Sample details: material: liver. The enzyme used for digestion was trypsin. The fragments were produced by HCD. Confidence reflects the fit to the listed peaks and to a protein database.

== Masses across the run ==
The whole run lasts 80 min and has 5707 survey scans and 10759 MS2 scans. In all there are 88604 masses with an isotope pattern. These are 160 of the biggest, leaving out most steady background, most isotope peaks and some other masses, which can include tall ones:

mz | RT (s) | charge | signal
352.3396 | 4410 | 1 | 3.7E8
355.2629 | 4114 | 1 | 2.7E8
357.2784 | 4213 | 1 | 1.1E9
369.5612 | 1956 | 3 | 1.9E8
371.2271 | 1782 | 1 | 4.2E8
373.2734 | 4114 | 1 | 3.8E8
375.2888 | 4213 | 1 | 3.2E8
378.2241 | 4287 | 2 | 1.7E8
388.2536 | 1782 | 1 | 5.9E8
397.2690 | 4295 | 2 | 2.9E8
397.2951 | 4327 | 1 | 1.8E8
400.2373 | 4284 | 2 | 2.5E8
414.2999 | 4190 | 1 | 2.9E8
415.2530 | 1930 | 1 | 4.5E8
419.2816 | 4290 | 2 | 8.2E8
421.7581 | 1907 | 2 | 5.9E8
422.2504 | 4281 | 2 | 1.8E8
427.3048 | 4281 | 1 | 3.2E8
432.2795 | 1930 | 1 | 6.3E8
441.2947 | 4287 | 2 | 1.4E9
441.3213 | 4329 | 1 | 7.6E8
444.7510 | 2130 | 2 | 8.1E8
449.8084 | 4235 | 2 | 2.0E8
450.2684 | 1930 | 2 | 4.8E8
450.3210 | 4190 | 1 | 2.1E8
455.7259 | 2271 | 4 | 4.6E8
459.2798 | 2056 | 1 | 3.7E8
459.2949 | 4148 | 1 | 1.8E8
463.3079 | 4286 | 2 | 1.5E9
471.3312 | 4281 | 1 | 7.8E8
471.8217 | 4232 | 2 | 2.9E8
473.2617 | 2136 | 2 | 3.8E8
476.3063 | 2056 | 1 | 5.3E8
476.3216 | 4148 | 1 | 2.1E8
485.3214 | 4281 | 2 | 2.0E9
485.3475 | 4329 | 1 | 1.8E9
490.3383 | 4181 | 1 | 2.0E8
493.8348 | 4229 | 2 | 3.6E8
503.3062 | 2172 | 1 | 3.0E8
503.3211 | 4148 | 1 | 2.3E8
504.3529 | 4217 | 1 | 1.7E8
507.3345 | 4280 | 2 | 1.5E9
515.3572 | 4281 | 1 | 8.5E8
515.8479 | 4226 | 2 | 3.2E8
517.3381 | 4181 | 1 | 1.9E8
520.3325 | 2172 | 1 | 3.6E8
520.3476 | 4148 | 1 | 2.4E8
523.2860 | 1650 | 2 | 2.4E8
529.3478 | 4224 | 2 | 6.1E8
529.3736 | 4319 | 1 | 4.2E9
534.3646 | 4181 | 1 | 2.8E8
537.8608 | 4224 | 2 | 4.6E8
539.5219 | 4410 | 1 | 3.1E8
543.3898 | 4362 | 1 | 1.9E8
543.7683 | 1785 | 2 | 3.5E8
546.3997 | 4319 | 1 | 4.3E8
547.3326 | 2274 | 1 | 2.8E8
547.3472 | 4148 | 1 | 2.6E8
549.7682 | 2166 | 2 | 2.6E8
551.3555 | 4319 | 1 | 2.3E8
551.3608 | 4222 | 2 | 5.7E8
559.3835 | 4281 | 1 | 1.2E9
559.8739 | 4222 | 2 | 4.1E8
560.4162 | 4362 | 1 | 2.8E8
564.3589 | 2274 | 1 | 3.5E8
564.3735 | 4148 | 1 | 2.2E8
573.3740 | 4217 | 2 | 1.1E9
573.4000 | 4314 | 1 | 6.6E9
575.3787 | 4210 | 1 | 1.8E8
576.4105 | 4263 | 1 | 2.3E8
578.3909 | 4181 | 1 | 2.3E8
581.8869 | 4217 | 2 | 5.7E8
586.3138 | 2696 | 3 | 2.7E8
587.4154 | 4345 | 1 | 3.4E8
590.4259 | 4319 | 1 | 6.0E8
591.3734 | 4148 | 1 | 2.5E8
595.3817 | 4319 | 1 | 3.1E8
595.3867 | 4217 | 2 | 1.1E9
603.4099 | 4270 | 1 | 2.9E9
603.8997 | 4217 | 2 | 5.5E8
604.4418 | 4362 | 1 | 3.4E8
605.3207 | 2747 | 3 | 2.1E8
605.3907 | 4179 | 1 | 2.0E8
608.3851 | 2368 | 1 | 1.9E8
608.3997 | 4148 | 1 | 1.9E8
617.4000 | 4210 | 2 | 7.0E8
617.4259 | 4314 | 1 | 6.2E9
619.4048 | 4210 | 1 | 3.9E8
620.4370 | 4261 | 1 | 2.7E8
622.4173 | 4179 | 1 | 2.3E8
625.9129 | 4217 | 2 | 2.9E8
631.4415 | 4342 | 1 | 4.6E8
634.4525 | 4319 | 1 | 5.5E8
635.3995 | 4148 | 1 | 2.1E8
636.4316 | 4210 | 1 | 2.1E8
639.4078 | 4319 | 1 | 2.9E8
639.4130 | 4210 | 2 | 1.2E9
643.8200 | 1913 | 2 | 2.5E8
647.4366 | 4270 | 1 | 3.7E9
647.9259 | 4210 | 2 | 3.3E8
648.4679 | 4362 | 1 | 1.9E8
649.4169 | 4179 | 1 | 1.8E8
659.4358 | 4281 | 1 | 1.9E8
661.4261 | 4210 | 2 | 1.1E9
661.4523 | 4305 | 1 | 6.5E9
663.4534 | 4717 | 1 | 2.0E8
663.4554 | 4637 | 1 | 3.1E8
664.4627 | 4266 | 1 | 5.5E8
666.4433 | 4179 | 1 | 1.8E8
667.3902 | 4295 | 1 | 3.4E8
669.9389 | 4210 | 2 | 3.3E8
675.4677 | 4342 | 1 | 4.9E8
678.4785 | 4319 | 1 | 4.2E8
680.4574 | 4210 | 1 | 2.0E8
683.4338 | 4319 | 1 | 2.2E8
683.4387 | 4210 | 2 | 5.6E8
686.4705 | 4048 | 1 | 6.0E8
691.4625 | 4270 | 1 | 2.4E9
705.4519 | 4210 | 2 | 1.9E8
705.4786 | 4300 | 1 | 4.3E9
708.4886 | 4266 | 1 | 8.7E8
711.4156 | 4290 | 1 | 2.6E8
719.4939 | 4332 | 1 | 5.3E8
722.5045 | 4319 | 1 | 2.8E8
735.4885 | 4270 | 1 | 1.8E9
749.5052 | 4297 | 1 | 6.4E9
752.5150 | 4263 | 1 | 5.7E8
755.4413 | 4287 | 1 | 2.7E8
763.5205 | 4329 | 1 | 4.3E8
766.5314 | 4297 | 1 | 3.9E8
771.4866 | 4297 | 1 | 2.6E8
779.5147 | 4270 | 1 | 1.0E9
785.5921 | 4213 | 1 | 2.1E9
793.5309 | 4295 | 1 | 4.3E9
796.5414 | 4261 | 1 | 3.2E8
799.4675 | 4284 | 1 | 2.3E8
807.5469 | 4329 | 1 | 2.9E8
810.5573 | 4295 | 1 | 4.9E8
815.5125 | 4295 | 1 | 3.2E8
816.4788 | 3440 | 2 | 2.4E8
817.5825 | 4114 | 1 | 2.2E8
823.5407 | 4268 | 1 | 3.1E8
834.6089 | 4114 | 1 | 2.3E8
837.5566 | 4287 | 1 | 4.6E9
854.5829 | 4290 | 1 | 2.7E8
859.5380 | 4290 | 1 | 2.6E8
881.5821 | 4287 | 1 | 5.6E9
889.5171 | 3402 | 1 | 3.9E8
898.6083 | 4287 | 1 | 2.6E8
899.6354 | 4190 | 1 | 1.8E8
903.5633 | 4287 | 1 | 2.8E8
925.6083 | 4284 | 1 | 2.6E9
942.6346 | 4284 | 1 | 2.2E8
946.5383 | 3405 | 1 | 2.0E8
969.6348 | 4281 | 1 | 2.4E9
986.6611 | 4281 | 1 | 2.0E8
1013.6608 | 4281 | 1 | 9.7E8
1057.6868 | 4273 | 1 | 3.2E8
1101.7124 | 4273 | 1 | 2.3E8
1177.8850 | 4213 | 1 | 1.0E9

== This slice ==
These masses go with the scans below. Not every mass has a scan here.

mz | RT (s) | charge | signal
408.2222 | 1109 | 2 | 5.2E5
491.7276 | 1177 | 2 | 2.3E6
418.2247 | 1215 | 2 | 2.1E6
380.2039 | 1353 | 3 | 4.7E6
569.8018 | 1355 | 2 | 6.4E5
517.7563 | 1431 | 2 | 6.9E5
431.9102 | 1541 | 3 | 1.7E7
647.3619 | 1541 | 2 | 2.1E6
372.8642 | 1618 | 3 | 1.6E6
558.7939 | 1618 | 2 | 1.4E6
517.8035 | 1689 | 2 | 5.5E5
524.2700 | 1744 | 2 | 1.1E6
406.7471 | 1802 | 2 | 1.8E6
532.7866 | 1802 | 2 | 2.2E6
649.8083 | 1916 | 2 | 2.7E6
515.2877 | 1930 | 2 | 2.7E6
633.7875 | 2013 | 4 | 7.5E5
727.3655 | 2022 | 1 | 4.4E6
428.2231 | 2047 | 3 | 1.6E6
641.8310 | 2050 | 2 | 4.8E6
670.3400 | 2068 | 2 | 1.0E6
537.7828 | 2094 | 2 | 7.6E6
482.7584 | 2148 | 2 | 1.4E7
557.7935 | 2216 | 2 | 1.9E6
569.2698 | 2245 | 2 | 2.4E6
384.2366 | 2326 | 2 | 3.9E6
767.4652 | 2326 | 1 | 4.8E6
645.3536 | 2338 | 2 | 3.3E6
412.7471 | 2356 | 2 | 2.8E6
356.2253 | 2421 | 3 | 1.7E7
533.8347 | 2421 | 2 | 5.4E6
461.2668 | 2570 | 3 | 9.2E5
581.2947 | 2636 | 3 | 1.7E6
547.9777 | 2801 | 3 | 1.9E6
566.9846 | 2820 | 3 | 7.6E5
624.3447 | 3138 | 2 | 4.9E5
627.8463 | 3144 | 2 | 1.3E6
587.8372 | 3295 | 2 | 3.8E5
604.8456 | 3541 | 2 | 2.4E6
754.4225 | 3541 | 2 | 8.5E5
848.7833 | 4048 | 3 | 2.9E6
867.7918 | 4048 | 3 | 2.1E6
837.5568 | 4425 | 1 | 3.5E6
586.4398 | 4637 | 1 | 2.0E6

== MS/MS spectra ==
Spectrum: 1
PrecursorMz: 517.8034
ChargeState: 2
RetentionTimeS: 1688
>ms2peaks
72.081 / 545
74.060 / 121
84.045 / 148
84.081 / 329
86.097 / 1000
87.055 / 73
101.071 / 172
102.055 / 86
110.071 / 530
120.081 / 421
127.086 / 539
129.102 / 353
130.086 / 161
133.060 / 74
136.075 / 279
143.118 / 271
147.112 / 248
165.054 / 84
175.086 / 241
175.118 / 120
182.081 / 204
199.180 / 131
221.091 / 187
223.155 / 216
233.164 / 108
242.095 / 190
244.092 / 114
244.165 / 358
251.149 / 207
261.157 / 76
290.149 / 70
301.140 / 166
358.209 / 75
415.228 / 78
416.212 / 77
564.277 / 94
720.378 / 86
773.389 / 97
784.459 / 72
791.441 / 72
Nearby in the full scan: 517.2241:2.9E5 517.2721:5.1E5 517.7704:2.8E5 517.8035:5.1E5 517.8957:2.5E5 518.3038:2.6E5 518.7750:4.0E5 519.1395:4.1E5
Peak annotations:
ion	m/z
y1 +K	147.112
y2 +P	244.165
y7	784.459
b2 +HL	251.149
b7	791.441
y1-H2O	129.102
y1-NH3	130.086
a2	223.155
imm(V)	72.081
imm(E-H2O)	84.045
imm(K-NH3)	84.081
imm(L/I)	86.097
imm(Q)	101.071
imm(E)	102.055
imm(H)	110.071
Candidates, best first:
1) HLLEQVAPK	0.30

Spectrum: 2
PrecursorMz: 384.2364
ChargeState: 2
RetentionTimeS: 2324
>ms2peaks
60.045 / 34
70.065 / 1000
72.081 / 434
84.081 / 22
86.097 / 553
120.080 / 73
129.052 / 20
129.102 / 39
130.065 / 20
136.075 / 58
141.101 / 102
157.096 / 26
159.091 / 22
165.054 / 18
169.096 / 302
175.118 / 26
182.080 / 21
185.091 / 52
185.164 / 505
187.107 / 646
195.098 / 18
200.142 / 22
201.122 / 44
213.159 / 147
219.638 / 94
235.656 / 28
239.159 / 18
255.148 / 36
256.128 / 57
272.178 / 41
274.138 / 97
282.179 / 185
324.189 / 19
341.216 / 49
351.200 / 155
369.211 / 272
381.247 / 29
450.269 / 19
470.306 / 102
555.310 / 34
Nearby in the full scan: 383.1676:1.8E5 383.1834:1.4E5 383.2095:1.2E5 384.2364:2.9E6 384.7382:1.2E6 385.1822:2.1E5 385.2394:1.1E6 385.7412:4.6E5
Peak annotations:
ion	m/z
y2 +PA	187.107
y3 +S	274.138
y6 +PAL	555.310
b2 +VL	213.159
b4 +PA	381.247
y2-H2O	169.096
y3-H2O	256.128
y4-H2O	369.211
a2	185.164
int(SP-CO)	157.096
int(SP)	185.091
int(LS)	201.122
int(LPA)	282.179
imm(S)	60.045
imm(P)	70.065
imm(V)	72.081
imm(L/I)	86.097
Candidates, best first:
1) VLPALSPA	0.95

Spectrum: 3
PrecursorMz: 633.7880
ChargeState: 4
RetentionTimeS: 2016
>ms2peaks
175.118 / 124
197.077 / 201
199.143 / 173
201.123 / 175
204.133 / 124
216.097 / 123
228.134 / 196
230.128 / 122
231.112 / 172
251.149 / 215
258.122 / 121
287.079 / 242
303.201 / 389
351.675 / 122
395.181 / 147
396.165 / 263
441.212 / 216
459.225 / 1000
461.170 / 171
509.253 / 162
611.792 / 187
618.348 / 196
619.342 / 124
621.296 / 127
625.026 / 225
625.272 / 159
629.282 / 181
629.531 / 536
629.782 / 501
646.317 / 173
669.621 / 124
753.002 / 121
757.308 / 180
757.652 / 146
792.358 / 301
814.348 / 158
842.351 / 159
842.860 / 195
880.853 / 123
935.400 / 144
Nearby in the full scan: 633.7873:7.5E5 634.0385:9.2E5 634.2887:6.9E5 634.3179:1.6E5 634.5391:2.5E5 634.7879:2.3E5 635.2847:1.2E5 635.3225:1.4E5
Peak annotations:
ion	m/z
y3 +GVK	303.201
y6 +TVD	618.348
y11++	611.792
y17++	935.400
y18+++ +H	669.621
y20+++ +HL	753.002
b2-H2O	258.122
b3-H2O	395.181
b3-NH3	396.165
b4-NH3	509.253
precursor-H2O++++	629.282
precursor-NH3++++	629.531
precursor-NH3++++ isotope	629.782
Candidates, best first:
1) QFHLHWGSSDDHGSEH(cam)TVDGVK	0.20
2) QFHLHWGSSDDH(cam)GSEHTVDGVK	0.15

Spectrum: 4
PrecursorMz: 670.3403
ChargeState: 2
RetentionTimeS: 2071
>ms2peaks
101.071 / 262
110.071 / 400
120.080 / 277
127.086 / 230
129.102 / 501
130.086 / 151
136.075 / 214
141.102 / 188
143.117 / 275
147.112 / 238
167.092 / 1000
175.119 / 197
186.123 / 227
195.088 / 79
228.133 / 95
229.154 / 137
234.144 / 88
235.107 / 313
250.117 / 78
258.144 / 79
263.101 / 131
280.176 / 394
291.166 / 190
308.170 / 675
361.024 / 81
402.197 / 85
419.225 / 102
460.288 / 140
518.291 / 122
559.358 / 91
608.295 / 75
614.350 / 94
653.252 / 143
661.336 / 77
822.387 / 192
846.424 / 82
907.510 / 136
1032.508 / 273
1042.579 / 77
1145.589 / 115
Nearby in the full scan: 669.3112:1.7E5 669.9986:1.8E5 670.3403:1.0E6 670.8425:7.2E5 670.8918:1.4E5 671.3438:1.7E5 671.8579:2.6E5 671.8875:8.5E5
Peak annotations:
ion	m/z
y1 +K	147.112
y2 +S	234.144
y3 +G	291.166
y4 +Q	419.225
y5 +V	518.291
y8 +NVD	846.424
y9 +W	1032.508
y10 +L	1145.589
b1 +(cam)-H	195.088
b2 +L	308.170
b4 +WN	608.295
b6 +VD	822.387
y1-H2O	129.102
y1-NH3	130.086
y4-NH3	402.197
a1	167.092
a2	280.176
precursor-H2O++	661.336
int(VQ)	228.133
imm(Q)	101.071
imm(H)	110.071
Candidates, best first:
1) (cam)-HLWNVDVQGSK	0.75
2) H(cam)LWNVDVQGSK	0.15

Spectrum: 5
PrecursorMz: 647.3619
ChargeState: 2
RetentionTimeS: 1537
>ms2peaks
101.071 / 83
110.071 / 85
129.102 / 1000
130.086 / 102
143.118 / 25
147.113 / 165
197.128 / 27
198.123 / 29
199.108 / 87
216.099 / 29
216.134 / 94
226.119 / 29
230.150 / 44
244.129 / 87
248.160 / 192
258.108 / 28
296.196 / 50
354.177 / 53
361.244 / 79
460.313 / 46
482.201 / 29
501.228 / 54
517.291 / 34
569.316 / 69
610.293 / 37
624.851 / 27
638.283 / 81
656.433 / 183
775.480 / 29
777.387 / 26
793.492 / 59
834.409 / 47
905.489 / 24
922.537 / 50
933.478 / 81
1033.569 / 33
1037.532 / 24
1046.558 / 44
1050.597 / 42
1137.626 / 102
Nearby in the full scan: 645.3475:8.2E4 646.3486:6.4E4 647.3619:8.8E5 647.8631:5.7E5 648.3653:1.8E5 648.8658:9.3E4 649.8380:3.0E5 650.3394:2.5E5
Peak annotations:
ion	m/z
y1 +K	147.113
y2 +T	248.160
y3 +L	361.244
y4 +V	460.313
y6 +PV	656.433
y7 +H	793.492
y8 +E	922.537
y9 +Q	1050.597
y10 +S	1137.626
y10++	569.316
b2 +(cam)-VS	244.129
b4 +QE	501.228
b5 +H	638.283
b7 +PV	834.409
b8 +V	933.478
b9 +L	1046.558
y1-NH3	130.086
y2-H2O	230.150
y7-H2O	775.480
y9-NH3	1033.569
y9-NH3++	517.291
b2-H2O	226.119
b3-H2O	354.177
a1	129.102
a2	216.134
a5	610.293
a8	905.489
int(PV)	197.128
int(SQ)	216.099
int(QE)	258.108
int(PVV)	296.196
int(SQEH)	482.201
imm(Q)	101.071
imm(H)	110.071
Candidates, best first:
1) (cam)-VSQEHPVVLTK	0.85

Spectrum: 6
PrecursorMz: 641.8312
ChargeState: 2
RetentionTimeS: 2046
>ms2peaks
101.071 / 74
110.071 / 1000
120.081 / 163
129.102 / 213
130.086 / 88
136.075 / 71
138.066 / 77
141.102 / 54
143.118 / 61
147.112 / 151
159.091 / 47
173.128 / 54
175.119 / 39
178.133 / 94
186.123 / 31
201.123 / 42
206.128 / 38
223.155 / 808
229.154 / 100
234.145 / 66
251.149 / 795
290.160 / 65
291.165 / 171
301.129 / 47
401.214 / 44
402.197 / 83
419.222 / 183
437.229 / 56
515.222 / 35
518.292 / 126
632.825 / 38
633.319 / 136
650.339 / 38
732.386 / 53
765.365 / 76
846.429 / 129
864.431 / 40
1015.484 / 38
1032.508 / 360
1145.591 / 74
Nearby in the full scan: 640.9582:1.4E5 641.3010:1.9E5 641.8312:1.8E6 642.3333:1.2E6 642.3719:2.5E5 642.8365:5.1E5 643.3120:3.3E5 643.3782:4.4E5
Peak annotations:
ion	m/z
y1 +K	147.112
y2 +S	234.145
y3 +G	291.165
y4 +Q	419.222
y5 +V	518.292
y6 +D	633.319
y7 +V	732.386
y8 +N	846.429
y9 +W	1032.508
y10 +L	1145.591
b2 +HL	251.149
b3 +W	437.229
b5 +NV	650.339
b6 +D	765.365
b7 +V	864.431
y1-H2O	129.102
y1-NH3	130.086
y4-H2O	401.214
y4-NH3	402.197
y9-NH3	1015.484
a2	223.155
precursor-H2O++	632.825
int(WN)	301.129
int(WNVD)	515.222
imm(Q)	101.071
imm(H)	110.071
imm(W)	159.091
Candidates, best first:
1) HLWNVDVQGSK	0.99

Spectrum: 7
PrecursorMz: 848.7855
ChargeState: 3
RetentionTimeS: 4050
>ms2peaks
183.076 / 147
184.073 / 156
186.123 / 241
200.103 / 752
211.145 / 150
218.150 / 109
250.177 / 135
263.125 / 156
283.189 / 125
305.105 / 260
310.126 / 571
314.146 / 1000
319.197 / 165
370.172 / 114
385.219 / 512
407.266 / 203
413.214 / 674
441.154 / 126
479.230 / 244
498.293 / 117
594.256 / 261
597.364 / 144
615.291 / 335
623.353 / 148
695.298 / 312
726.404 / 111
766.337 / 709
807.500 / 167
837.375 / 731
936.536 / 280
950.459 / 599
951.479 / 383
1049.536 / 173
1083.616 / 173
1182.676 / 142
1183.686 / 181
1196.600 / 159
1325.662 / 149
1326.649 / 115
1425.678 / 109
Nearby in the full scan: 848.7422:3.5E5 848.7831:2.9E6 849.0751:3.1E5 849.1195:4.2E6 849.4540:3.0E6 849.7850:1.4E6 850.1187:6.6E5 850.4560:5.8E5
Peak annotations:
ion	m/z
y2 +AK	218.150
y3 +T	319.197
y4 +C(cam)	479.230
y5 +D	594.256
y6 +T	695.298
y7 +A	766.337
y8 +A	837.375
y9 +I	950.459
y10 +V	1049.536
y11 +F	1196.600
b2 +AQ	200.103
b3 +N	314.146
b4 +V	413.214
b6 +PL	623.353
b2-NH3	183.076
a4	385.219
int(PL)	211.145
int(VPLP)	407.266
int(PVSTL)	498.293
int(PVSTLV)	597.364
Candidates, best first:
1) AQNVPLPVSTLVEFVIAATDC(cam)TAK	0.99

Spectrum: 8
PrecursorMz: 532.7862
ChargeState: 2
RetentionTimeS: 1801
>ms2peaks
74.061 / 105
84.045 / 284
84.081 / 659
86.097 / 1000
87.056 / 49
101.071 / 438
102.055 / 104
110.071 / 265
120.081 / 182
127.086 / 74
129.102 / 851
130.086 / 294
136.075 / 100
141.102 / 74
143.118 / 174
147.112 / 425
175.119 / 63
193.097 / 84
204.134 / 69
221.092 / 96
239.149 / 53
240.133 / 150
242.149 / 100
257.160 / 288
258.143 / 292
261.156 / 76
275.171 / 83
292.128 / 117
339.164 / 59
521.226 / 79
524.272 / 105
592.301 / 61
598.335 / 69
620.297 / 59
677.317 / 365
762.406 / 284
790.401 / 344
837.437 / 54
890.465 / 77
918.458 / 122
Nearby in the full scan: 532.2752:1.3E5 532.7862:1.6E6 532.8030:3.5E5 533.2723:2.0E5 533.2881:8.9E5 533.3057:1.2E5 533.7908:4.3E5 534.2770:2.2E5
Peak annotations:
ion	m/z
y1 +K	147.112
y2 +Q	275.171
b3 +(cam)-RFC(cam)	521.226
b4 +V	620.297
b5 +G	677.317
b5++	339.164
b6 +L	790.401
b7 +Q	918.458
y1-H2O	129.102
y1-NH3	130.086
y2-H2O	257.160
y2-NH3	258.143
a4	592.301
a6	762.406
a7	890.465
precursor-NH3++	524.272
int(LQ)	242.149
imm(Q-NH3)	84.045
imm(K-NH3)	84.081
imm(L/I)	86.097
imm(Q)	101.071
imm(F)	120.081
Candidates, best first:
1) (cam)-RFC(cam)VGLQK	0.60

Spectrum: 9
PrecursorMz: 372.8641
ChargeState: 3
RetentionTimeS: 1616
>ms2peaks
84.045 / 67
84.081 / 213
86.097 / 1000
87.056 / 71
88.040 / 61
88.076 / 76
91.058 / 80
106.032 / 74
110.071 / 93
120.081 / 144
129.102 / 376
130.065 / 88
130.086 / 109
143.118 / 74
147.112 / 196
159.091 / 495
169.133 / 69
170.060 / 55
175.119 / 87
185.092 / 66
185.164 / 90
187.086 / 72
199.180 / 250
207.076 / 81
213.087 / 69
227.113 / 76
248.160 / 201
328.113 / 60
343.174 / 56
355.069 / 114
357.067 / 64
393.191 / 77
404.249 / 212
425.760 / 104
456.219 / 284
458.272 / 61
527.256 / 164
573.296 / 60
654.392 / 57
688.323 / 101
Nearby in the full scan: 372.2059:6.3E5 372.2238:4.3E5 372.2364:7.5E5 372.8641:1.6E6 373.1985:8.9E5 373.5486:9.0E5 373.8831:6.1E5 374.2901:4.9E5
Peak annotations:
ion	m/z
y1 +K	147.112
y2 +T	248.160
y4 +GV	404.249
b4	456.219
b5 +A	527.256
y1-H2O	129.102
y1-NH3	130.086
y5-NH3	573.296
b2-NH3	227.113
int(WGV)	343.174
imm(K-NH3)	84.081
imm(D)	88.040
imm(W)	159.091
Candidates, best first:
1) SRPDAWGVTK	0.99

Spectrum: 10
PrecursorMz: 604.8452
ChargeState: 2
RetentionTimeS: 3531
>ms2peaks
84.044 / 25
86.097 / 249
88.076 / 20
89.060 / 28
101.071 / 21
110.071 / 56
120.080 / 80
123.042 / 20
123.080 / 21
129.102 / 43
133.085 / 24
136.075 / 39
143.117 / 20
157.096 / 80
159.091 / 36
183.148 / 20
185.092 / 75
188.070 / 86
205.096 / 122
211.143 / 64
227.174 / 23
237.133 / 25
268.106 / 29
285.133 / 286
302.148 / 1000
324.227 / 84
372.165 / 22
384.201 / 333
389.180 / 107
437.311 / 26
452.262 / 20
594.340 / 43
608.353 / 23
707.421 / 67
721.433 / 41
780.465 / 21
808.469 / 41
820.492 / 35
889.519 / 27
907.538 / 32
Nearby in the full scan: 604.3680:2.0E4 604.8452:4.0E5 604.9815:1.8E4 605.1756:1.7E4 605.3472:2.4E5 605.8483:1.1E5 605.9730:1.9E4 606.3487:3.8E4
Peak annotations:
ion	m/z
y1 +W	205.096
y2 +P	302.148
y3 +S	389.180
b2 +FH	285.133
b3 +V	384.201
b5 +PL	594.340
b6 +L	707.421
b8 +LS	907.538
b8-H2O	889.519
int(SP-CO)	157.096
int(PL-CO)	183.148
int(SP)	185.092
int(PL)	211.143
int(LL)	227.174
int(HV)	237.133
int(PLL)	324.227
int(PLLL)	437.311
imm(L/I)	86.097
imm(H)	110.071
imm(F)	120.080
imm(W)	159.091
Candidates, best first:
1) FHVPLLLSPW	0.99

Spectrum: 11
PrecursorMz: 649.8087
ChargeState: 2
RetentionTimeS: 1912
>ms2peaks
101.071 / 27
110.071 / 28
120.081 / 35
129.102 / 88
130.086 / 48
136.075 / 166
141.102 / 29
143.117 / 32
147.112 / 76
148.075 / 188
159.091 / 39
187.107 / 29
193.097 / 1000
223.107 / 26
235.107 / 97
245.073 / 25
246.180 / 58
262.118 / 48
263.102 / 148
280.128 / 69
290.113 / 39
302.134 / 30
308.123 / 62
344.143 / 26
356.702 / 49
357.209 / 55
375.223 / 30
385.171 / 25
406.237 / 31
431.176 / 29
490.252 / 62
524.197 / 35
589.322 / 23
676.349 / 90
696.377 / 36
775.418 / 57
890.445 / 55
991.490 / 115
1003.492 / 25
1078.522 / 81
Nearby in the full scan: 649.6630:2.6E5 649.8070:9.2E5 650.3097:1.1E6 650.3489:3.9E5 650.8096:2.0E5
Peak annotations: none
Candidates, best first: unassigned

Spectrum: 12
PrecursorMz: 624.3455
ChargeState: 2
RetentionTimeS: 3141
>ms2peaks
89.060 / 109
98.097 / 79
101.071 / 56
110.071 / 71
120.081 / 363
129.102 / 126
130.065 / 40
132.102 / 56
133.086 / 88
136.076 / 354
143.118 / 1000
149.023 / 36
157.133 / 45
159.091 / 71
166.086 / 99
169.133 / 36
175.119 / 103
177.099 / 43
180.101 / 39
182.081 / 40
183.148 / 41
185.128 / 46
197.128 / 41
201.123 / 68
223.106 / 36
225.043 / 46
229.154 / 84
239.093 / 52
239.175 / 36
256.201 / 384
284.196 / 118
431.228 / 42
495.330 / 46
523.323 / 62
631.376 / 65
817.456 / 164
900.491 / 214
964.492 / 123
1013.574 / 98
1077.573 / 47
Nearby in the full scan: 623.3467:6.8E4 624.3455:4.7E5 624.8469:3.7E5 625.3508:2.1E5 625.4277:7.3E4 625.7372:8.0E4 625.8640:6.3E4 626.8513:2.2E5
Peak annotations:
ion	m/z
y1 +R	175.119
y5	631.376
y6 +W	817.456
y7 +M(ox)	964.492
y8 +L	1077.573
b2 +(cam)-IL	284.196
b3 +M(ox)	431.228
y7-CH4SO	900.491
y8-CH4SO	1013.574
a1	143.118
a2	256.201
imm(W)	159.091
Candidates, best first:
1) (cam)-ILM(ox)WTELIR	0.85

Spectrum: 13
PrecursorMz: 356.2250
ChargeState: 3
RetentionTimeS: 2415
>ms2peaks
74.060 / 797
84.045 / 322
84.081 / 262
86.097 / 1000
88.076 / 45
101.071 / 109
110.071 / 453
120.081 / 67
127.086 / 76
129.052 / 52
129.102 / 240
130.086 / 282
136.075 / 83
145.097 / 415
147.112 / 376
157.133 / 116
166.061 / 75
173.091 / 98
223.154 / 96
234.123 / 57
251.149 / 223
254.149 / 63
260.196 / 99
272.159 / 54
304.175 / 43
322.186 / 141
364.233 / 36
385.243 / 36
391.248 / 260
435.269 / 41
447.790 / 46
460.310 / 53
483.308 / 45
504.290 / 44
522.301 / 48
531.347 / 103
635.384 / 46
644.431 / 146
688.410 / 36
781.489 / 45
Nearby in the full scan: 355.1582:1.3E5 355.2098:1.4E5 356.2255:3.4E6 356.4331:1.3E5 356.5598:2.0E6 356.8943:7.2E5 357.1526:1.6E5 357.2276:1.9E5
Peak annotations:
ion	m/z
y1 +K	147.112
y1++	74.060
y2 +I	260.196
y4 +SL	460.310
y5 +A	531.347
y6 +L	644.431
y7 +H	781.489
y7++	391.248
y8++ +L	447.790
y9++ +A	483.308
b2 +TA	173.091
y1-H2O	129.102
y1-NH3	130.086
a2	145.097
int(LH-CO)	223.154
int(LH)	251.149
int(LAS-H2O)	254.149
int(LAS)	272.159
int(ALH)	322.186
int(LHL)	364.233
int(LASL)	385.243
int(ALHL)	435.269
imm(K-NH3)	84.081
imm(L/I)	86.097
imm(H)	110.071
Candidates, best first:
1) TALHLASLIK	0.99

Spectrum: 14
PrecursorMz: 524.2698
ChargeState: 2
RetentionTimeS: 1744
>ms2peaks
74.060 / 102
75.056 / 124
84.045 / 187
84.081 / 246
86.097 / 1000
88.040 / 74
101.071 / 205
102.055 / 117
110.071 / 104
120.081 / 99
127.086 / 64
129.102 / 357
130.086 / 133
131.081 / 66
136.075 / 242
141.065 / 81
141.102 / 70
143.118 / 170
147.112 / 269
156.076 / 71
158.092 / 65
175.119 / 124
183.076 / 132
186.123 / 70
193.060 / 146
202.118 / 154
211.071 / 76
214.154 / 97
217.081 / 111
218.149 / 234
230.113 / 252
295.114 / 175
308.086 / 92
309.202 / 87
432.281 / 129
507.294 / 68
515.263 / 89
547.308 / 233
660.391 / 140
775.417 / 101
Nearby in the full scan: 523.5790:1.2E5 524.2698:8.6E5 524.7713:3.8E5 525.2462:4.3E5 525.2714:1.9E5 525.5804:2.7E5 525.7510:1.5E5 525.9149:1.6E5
Peak annotations:
ion	m/z
y1 +K	147.112
y2 +A	218.149
y4 +TL	432.281
y5 +D	547.308
y6 +L	660.391
y7 +D	775.417
y1-H2O	129.102
y1-NH3	130.086
a1	158.092
precursor-H2O++	515.263
imm(T)	74.060
imm(Q-NH3)	84.045
imm(K-NH3)	84.081
imm(L/I)	86.097
imm(D)	88.040
imm(Q)	101.071
Candidates, best first:
1) (cam)-QSDLDTLAK	0.70

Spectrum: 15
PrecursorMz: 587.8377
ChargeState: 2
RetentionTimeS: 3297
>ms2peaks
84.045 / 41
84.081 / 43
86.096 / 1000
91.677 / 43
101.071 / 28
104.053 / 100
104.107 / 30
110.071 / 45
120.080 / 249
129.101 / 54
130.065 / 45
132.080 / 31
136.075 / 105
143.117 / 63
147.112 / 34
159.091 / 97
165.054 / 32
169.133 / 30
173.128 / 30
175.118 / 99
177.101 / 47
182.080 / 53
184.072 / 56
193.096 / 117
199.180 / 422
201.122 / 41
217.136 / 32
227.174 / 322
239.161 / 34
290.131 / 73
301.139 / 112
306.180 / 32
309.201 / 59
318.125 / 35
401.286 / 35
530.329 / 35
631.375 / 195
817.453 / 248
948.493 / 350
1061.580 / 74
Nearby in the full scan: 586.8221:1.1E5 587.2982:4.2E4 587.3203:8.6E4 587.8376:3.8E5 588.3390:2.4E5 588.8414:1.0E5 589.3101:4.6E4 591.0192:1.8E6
Against scan 12, this peptide measures about 73.02 Da lighter. The peaks in common include scan 12's y1, y5 and y6.
Peak annotations:
ion	m/z
y1 +R	175.118
y3 +LI	401.286
y4 +E	530.329
y5 +T	631.375
y6 +W	817.453
y7 +M	948.493
y8 +L	1061.580
b2 +IL	227.174
a2	199.180
int(MW-CO)	290.131
int(MW)	318.125
imm(E-H2O)	84.045
imm(L/I)	86.096
imm(M)	104.053
imm(W)	159.091
Candidates, best first:
1) ILMWTELIR	0.99

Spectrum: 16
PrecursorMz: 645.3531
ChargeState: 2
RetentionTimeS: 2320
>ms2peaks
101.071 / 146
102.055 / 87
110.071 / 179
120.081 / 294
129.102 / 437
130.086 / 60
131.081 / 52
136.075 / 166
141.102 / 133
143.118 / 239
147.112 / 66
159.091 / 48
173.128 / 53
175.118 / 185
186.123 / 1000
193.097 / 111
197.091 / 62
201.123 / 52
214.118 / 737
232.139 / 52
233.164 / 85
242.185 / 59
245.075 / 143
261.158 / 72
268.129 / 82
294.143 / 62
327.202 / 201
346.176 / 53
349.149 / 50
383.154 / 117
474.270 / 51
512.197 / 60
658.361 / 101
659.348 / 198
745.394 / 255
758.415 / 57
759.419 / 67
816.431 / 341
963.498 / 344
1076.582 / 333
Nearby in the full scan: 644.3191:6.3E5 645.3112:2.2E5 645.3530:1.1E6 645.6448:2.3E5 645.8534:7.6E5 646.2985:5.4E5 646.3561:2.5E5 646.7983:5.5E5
Peak annotations:
ion	m/z
y1 +R	175.118
y6	658.361
y7 +S	745.394
y8 +A	816.431
y9 +F	963.498
y10 +L	1076.582
b2 +(cam)-GV	214.118
b3 +L	327.202
b4 +F	474.270
a2	186.123
int(LF-CO)	233.164
int(LF)	261.158
imm(Q)	101.071
imm(F)	120.081
Candidates, best first:
1) (cam)-GVLFASGQNLAR	0.70

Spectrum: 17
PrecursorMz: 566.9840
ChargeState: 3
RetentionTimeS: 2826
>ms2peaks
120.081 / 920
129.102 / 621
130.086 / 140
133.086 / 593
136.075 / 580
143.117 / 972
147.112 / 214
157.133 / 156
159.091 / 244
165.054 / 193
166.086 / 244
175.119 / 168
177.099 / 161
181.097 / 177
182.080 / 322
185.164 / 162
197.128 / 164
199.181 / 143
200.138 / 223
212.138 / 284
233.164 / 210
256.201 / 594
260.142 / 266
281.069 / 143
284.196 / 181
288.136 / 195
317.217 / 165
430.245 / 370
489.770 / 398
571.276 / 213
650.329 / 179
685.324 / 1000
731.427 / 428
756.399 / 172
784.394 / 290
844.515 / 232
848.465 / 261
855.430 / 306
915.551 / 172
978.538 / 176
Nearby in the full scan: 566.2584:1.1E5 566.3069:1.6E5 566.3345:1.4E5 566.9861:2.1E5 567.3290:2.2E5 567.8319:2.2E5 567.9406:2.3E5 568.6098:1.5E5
Peak annotations:
ion	m/z
y1 +K	147.112
y3 +GL	317.217
y7	731.427
y8 +I	844.515
y9 +A	915.551
b4	571.276
b5 +N	685.324
b6 +V	784.394
b7 +A	855.430
y1-H2O	129.102
y1-NH3	130.086
a6	756.399
int(VAI)	284.196
Candidates, best first:
1) (cam)-REVENVAITALEGLK	0.60
2) RE(cam)VENVAITALEGLK	0.05
3) REVE(cam)NVAITALEGLK	0.05

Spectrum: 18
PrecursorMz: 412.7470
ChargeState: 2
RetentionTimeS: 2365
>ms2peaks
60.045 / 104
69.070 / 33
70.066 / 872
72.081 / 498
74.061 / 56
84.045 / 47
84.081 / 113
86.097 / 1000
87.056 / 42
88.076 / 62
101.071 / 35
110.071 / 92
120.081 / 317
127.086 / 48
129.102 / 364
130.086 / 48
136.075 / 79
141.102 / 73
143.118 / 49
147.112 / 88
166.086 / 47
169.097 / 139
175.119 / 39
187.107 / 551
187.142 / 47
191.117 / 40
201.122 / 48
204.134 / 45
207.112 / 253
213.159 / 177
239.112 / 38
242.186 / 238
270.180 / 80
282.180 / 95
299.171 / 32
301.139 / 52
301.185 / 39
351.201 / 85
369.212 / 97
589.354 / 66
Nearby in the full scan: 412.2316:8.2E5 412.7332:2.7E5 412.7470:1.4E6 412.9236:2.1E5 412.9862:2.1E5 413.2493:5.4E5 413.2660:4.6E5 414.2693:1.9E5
Peak annotations: none
Candidates, best first: not identified

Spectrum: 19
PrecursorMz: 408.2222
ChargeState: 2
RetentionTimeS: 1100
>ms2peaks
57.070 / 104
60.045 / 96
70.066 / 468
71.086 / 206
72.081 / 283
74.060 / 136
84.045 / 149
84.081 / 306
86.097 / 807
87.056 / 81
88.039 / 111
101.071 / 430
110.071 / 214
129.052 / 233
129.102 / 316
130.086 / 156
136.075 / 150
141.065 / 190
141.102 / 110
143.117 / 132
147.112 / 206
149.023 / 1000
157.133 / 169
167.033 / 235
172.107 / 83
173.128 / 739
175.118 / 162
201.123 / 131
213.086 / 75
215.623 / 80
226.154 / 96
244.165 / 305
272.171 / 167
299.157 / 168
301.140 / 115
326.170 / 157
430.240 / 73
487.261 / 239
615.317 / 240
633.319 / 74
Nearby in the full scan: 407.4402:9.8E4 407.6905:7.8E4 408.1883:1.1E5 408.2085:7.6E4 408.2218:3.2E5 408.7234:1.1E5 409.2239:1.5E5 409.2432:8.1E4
Peak annotations:
ion	m/z
y1 +R	175.118
y4 +PAS	430.240
y4++	215.623
y5 +G	487.261
y6 +Q	615.317
b2 +SI	201.123
y6-H2O++	299.157
a1	60.045
a2	173.128
imm(P)	70.066
imm(Q-NH3)	84.045
imm(L/I)	86.097
imm(Q)	101.071
Candidates, best first:
1) SIQGPASR	0.65

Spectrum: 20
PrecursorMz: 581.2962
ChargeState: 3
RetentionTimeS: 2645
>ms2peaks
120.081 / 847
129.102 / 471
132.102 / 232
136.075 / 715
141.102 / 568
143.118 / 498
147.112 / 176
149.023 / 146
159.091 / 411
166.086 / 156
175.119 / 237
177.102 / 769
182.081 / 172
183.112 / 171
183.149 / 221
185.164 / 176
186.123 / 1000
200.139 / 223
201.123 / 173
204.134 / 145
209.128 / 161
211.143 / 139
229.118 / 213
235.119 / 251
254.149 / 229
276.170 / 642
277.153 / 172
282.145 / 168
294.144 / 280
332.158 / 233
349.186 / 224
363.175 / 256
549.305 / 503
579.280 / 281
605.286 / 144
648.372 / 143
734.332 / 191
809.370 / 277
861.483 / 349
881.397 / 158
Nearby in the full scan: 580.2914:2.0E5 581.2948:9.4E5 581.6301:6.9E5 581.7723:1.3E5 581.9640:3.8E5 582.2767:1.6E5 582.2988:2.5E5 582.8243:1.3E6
Peak annotations:
ion	m/z
y1 +L	132.102
b1 +(cam)-K	186.123
b2 +Y	349.186
b8++	579.280
y2-NH3	229.118
b2-NH3	332.158
int(PHQ)	363.175
int(PYWPHQ)	809.370
imm(Y)	136.075
imm(W)	159.091
Candidates, best first:
1) (cam)-KYPYWPHQPIENL	0.35

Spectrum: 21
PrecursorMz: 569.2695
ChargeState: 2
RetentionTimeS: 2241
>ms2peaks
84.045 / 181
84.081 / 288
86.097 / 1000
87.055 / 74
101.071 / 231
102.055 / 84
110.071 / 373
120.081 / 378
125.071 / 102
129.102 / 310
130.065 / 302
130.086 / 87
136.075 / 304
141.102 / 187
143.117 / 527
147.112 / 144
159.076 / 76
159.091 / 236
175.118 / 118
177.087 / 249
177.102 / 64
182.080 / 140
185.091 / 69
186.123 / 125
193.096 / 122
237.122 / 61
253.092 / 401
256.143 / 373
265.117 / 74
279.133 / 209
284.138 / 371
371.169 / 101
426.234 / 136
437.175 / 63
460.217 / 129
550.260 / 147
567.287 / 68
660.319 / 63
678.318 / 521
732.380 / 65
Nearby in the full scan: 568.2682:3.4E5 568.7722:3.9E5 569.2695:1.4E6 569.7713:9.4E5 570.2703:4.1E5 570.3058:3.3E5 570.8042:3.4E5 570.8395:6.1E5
Peak annotations:
ion	m/z
y2 +SA	177.087
y4 +PW	460.217
b2 +HD	253.092
b4 +PS	437.175
b5 +L	550.260
b6 +Q	678.318
y2-H2O	159.076
int(PWS)	371.169
int(PSLQ)	426.234
imm(Q-NH3)	84.045
imm(L/I)	86.097
imm(Q)	101.071
imm(H)	110.071
imm(W)	159.091
Candidates, best first:
1) HDPSLQPWSA	0.99

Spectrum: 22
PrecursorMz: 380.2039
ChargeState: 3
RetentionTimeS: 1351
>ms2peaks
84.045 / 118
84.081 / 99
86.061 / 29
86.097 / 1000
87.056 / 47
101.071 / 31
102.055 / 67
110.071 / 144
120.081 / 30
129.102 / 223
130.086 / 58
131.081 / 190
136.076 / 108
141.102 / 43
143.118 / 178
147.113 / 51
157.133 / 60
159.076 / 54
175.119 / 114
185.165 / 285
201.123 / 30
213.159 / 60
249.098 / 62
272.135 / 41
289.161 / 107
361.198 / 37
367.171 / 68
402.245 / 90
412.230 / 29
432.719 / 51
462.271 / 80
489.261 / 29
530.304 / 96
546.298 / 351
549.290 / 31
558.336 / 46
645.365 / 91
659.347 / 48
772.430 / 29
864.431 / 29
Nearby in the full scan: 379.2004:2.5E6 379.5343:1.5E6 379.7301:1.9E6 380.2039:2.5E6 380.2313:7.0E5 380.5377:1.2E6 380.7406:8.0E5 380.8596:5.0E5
Peak annotations:
ion	m/z
y1 +R	175.119
y2 +N	289.161
y3 +I	402.245
y5 +GA	530.304
y6 +E	659.347
y7 +I	772.430
b3 +TQH	367.171
y2-NH3	272.135
imm(E-H2O)	84.045
imm(L/I)	86.097
imm(N)	87.056
imm(Q)	101.071
imm(E)	102.055
imm(H)	110.071
Candidates, best first:
1) TQHIEGAINR	0.99

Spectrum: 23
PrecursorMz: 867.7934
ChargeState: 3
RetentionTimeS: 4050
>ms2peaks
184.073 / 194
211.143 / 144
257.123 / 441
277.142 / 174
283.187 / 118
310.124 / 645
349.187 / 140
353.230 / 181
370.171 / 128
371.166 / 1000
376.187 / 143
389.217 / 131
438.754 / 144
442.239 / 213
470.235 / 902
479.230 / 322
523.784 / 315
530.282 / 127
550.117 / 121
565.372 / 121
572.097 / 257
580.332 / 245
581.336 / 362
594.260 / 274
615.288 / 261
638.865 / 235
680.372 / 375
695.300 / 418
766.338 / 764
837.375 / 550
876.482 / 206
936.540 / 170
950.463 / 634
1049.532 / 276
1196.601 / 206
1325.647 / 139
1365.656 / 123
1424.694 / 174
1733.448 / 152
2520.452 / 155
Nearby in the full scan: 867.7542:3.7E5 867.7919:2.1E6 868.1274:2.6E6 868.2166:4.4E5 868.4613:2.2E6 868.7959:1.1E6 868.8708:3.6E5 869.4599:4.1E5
Against scan 7, the neutral mass is about 57.02 Da heavier. Recurring here: scan 7's y4, y5, y6, y7, y8, y9, y10 and y11. Shifted by that mass: scan 7's b2 to 257.123, b3 to 371.166, b4 to 470.235, b6 to 680.372.
Peak annotations:
ion	m/z
y4	479.230
y5 +D	594.260
y6 +T	695.300
y7 +A	766.338
y8 +A	837.375
y9 +I	950.463
y10 +V	1049.532
y11 +F	1196.601
y12 +E	1325.647
y13 +V	1424.694
b2 +(cam)-AQ	257.123
b3 +N	371.166
b4 +V	470.235
b6 +PL	680.372
b8 +PV	876.482
a4	442.239
int(PL)	211.143
int(VEF)	376.187
Candidates, best first:
1) (cam)-AQNVPLPVSTLVEFVIAATDC(cam)TAK	0.75

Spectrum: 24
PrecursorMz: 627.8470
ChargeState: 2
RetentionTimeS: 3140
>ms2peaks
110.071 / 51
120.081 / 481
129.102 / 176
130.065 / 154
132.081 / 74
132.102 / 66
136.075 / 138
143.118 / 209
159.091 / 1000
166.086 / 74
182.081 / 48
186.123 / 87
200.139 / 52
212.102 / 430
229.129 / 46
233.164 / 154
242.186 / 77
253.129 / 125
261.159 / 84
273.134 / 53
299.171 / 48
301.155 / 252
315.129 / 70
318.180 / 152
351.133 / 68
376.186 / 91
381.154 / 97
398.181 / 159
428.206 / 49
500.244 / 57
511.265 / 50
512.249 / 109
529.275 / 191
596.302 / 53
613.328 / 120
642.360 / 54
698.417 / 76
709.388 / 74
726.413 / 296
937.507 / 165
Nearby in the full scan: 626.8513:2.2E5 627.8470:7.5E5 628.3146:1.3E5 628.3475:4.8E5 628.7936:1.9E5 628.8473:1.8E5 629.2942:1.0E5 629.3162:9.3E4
Peak annotations:
ion	m/z
y1 +L	132.102
y2 +W	318.180
y4 +PN	529.275
y5 +L	642.360
b2 +GK	186.123
b5 +ENA	500.244
b6 +L	613.328
b7 +L	726.413
b9 +PN	937.507
y4-H2O	511.265
y4-NH3	512.249
b6-NH3	596.302
b7-NH3	709.388
a7	698.417
int(PN)	212.102
int(NAL)	299.171
int(ENA)	315.129
int(PNW)	398.181
imm(W)	159.091
Candidates, best first:
1) GKENALLPNWL	0.99

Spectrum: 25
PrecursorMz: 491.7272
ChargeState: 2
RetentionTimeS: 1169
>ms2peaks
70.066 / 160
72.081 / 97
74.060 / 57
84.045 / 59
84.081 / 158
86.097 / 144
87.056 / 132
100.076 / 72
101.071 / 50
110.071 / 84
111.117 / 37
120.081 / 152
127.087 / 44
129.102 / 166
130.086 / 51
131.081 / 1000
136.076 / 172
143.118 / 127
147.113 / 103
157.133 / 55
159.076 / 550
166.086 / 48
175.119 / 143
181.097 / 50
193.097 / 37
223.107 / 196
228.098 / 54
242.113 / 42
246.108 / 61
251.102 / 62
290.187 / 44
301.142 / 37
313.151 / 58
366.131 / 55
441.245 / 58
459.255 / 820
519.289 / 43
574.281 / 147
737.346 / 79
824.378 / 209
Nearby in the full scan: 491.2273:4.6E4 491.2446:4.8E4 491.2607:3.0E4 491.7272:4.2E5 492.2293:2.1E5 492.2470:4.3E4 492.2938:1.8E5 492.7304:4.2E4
Peak annotations:
ion	m/z
y1 +K	147.113
y5	459.255
y6 +D	574.281
y7 +Y	737.346
y8 +S	824.378
b2 +SA	159.076
b3 +S	246.108
y1-H2O	129.102
y1-NH3	130.086
y5-H2O	441.245
b3-H2O	228.098
a2	131.081
int(SY-CO)	223.107
int(PGS)	242.113
int(SY)	251.102
int(PGSA)	313.151
int(SYD)	366.131
imm(P)	70.066
imm(K-NH3)	84.081
imm(Y)	136.076
Candidates, best first:
1) SASYDPGSAK	0.99

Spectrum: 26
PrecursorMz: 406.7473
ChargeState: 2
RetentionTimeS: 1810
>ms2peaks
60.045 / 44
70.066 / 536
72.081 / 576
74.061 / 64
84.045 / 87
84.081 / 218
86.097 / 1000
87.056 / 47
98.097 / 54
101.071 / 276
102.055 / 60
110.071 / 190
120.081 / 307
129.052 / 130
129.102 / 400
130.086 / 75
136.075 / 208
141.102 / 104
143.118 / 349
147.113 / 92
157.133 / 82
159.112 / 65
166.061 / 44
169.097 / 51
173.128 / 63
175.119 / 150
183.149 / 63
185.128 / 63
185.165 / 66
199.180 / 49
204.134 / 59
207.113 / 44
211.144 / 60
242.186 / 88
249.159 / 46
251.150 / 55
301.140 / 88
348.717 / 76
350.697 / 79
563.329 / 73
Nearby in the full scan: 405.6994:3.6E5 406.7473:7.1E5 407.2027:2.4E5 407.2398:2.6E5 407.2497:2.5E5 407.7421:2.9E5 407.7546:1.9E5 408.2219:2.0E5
Peak annotations: none
Candidates, best first: no confident match

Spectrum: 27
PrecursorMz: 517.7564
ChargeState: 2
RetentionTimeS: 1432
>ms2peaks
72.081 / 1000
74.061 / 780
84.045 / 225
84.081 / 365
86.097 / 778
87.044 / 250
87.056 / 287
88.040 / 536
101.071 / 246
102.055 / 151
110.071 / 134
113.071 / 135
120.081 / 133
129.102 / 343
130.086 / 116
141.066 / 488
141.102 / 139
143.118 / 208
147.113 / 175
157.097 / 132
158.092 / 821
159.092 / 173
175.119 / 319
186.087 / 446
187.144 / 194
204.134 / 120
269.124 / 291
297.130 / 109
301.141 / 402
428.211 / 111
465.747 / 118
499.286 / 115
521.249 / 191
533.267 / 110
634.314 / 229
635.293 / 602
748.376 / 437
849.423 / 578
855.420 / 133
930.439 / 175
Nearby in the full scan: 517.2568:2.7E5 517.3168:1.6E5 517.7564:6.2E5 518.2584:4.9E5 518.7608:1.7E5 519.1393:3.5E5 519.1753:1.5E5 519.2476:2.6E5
Peak annotations:
ion	m/z
y1 +R	175.119
y4 +C(cam)SV	521.249
y5 +N	635.293
y6 +L	748.376
y7 +T	849.423
b2 +NA	186.087
b3-H2O	269.124
a1	87.056
a2	158.092
imm(V)	72.081
imm(T)	74.061
imm(L/I)	86.097
Candidates, best first:
1) NATLNC(cam)SVR	0.99

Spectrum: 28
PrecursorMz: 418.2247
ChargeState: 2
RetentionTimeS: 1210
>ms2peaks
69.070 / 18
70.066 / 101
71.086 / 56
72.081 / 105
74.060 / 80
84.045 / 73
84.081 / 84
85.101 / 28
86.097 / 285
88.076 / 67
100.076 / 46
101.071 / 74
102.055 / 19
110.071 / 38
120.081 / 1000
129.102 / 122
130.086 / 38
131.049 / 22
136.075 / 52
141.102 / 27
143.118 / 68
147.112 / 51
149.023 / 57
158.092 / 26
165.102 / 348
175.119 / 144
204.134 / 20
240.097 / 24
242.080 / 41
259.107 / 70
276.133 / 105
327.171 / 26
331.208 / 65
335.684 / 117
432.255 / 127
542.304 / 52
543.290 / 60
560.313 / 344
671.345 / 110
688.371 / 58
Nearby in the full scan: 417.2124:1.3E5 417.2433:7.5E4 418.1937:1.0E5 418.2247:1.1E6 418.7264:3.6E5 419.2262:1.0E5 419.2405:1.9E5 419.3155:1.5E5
Peak annotations:
ion	m/z
y1 +R	175.119
y3 +GV	331.208
y4 +T	432.255
y5 +Q	560.313
y6 +Q	688.371
b2 +FQ	276.133
y1-NH3	158.092
y5-H2O	542.304
y5-NH3	543.290
y6-NH3	671.345
y6-H2O++	335.684
b2-NH3	259.107
imm(V)	72.081
imm(T)	74.060
imm(Q-NH3)	84.045
imm(Q)	101.071
imm(F)	120.081
Candidates, best first:
1) FQQTGVR	0.99

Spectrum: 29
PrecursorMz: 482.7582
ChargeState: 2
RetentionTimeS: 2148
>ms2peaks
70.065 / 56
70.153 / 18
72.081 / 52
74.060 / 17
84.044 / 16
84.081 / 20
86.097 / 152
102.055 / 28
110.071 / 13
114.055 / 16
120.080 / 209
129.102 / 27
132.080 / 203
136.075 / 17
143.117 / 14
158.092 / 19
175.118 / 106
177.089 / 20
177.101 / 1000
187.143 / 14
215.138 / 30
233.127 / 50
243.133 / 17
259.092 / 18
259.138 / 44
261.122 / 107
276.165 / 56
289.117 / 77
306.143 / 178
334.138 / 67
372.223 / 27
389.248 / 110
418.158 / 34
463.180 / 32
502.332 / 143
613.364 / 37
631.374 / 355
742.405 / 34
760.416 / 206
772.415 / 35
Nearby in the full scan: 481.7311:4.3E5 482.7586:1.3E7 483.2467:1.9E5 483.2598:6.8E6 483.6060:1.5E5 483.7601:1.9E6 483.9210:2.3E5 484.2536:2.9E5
Peak annotations:
ion	m/z
y1 +R	175.118
y2 +T	276.165
y3 +L	389.248
y4 +I	502.332
y5 +E	631.374
y6 +E	760.416
b2 +(cam)-FE	334.138
b3 +E	463.180
y1-NH3	158.092
y2-NH3	259.138
y3-NH3	372.223
y5-H2O	613.364
y6-H2O	742.405
a1	177.101
a2	306.143
int(LT-CO)	187.143
int(LT)	215.138
int(EI)	243.133
int(EE)	259.092
imm(T)	74.060
imm(E-H2O)	84.044
imm(L/I)	86.097
imm(E)	102.055
imm(F)	120.080
Candidates, best first:
1) (cam)-FEEILTR	0.85

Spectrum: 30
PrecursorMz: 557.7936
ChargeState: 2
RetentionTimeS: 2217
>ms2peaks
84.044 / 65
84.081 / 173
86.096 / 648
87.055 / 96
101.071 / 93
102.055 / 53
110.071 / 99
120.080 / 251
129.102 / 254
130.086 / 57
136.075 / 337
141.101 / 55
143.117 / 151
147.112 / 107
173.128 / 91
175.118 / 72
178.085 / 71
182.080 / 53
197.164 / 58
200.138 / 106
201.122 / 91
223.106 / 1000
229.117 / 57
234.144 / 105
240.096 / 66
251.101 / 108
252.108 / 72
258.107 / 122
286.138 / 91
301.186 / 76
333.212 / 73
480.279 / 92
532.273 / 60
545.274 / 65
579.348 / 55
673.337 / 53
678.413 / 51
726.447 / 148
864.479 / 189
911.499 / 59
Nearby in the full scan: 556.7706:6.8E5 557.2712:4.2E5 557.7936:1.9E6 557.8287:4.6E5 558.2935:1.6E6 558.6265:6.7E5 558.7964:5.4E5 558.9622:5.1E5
Peak annotations:
ion	m/z
y1 +K	147.112
y2 +S	234.144
y3 +V	333.212
y4 +F	480.279
y5 +V	579.348
y6 +V	678.413
y8 +GE	864.479
b2 +SY	251.101
y1-H2O	129.102
y1-NH3	130.086
a2	223.106
int(EV-CO)	201.122
int(EV)	229.117
int(GEV)	286.138
imm(E-H2O)	84.044
imm(K-NH3)	84.081
imm(E)	102.055
imm(F)	120.080
imm(Y)	136.075
Candidates, best first:
1) SYGEVVFVSK	0.99

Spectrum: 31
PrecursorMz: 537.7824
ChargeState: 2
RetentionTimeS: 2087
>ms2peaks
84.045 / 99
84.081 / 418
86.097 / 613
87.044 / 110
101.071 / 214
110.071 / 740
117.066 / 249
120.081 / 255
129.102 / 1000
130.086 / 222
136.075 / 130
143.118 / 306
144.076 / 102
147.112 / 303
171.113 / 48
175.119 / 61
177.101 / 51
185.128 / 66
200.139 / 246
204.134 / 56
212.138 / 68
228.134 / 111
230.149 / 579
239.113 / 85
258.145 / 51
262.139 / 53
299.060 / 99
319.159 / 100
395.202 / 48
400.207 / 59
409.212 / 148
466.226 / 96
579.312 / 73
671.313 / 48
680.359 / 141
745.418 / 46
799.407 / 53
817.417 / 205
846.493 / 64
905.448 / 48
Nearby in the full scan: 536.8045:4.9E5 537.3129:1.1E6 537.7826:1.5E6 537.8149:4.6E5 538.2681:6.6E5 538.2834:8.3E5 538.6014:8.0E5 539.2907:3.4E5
Peak annotations:
ion	m/z
y1 +K	147.112
y2 +D	262.139
y3 +G	319.159
y4 +F	466.226
y5 +L	579.312
y6 +T	680.359
y7 +H	817.417
y7++	409.212
b2 +(cam)-SL	258.145
b3 +H	395.202
y1-H2O	129.102
y1-NH3	130.086
y7-H2O	799.407
y7-H2O++	400.207
a1	117.066
a2	230.149
int(HT)	239.113
imm(K-NH3)	84.081
imm(L/I)	86.097
imm(H)	110.071
imm(F)	120.081
Candidates, best first:
1) (cam)-SLHTLFGDK	0.70

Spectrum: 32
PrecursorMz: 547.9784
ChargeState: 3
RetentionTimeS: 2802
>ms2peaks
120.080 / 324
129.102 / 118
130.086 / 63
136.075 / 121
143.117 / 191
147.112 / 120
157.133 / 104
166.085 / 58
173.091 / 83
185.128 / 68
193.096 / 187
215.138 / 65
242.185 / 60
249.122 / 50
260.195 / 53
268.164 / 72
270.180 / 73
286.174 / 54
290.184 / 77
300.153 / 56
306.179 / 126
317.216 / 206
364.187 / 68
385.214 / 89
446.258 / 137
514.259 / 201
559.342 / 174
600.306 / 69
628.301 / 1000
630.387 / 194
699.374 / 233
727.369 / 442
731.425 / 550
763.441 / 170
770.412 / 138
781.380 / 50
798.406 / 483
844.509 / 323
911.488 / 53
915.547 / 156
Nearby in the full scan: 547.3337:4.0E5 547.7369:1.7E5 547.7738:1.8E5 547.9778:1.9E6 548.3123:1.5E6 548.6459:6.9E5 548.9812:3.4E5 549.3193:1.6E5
Peak annotations:
ion	m/z
y1 +K	147.112
y2 +L	260.195
y3 +G	317.216
y4 +E	446.258
y5 +L	559.342
y7 +TA	731.425
y8 +I	844.509
y9 +A	915.547
b3 +REV	385.214
b4 +E	514.259
b5 +N	628.301
b6 +V	727.369
b6++	364.187
b7 +A	798.406
b8 +I	911.488
y1-H2O	129.102
y1-NH3	130.086
y2-H2O	242.185
b4-NH3++	249.122
b7-NH3	781.380
a5	600.306
a6	699.374
a7	770.412
int(AI-CO)	157.133
int(TA)	173.091
int(AI)	185.128
int(IT)	215.138
int(AIT-H2O)	268.164
int(AIT)	286.174
int(LEG)	300.153
Candidates, best first:
1) REVENVAITALEGLK	0.99

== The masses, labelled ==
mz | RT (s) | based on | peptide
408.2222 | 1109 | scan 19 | SIQGPASR (uncertain)
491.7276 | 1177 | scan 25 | SASYDPGSAK
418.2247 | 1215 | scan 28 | FQQTGVR
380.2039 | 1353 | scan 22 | TQHIEGAINR
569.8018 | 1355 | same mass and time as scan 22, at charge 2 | TQHIEGAINR
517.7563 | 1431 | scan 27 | NATLNC(cam)SVR
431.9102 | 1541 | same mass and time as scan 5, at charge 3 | (cam)-VSQEHPVVLTK
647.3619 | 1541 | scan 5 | (cam)-VSQEHPVVLTK
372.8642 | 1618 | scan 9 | SRPDAWGVTK
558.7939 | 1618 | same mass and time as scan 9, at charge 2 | SRPDAWGVTK
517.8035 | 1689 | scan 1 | HLLEQVAPK (only a guess)
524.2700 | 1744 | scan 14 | (cam)-QSDLDTLAK (uncertain)
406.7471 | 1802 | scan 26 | unlabelled
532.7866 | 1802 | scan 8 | (cam)-RFC(cam)VGLQK (uncertain)
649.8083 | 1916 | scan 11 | unlabelled
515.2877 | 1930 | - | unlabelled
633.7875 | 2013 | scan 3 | QFHLHWGSSDDHGSEH(cam)TVDGVK (only a guess)
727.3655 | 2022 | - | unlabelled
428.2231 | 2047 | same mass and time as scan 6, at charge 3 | HLWNVDVQGSK
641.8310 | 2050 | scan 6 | HLWNVDVQGSK
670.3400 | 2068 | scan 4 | (cam)-HLWNVDVQGSK (site uncertain)
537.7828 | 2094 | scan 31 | (cam)-SLHTLFGDK (uncertain)
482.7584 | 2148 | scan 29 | (cam)-FEEILTR
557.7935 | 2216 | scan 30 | SYGEVVFVSK
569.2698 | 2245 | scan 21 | HDPSLQPWSA
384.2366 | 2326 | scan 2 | VLPALSPA
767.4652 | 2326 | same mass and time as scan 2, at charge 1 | VLPALSPA
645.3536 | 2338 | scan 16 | (cam)-GVLFASGQNLAR (uncertain)
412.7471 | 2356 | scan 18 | unlabelled
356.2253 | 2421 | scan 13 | TALHLASLIK
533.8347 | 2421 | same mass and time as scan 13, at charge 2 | TALHLASLIK
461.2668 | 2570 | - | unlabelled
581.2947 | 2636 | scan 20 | (cam)-KYPYWPHQPIENL (only a guess)
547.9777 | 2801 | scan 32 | REVENVAITALEGLK
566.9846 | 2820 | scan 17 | (cam)-REVENVAITALEGLK (uncertain)
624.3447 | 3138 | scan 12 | (cam)-ILM(ox)WTELIR
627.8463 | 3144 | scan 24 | GKENALLPNWL
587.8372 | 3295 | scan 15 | ILMWTELIR
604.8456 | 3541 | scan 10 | FHVPLLLSPW
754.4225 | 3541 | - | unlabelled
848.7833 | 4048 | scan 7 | AQNVPLPVSTLVEFVIAATDC(cam)TAK
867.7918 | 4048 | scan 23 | (cam)-AQNVPLPVSTLVEFVIAATDC(cam)TAK (uncertain)
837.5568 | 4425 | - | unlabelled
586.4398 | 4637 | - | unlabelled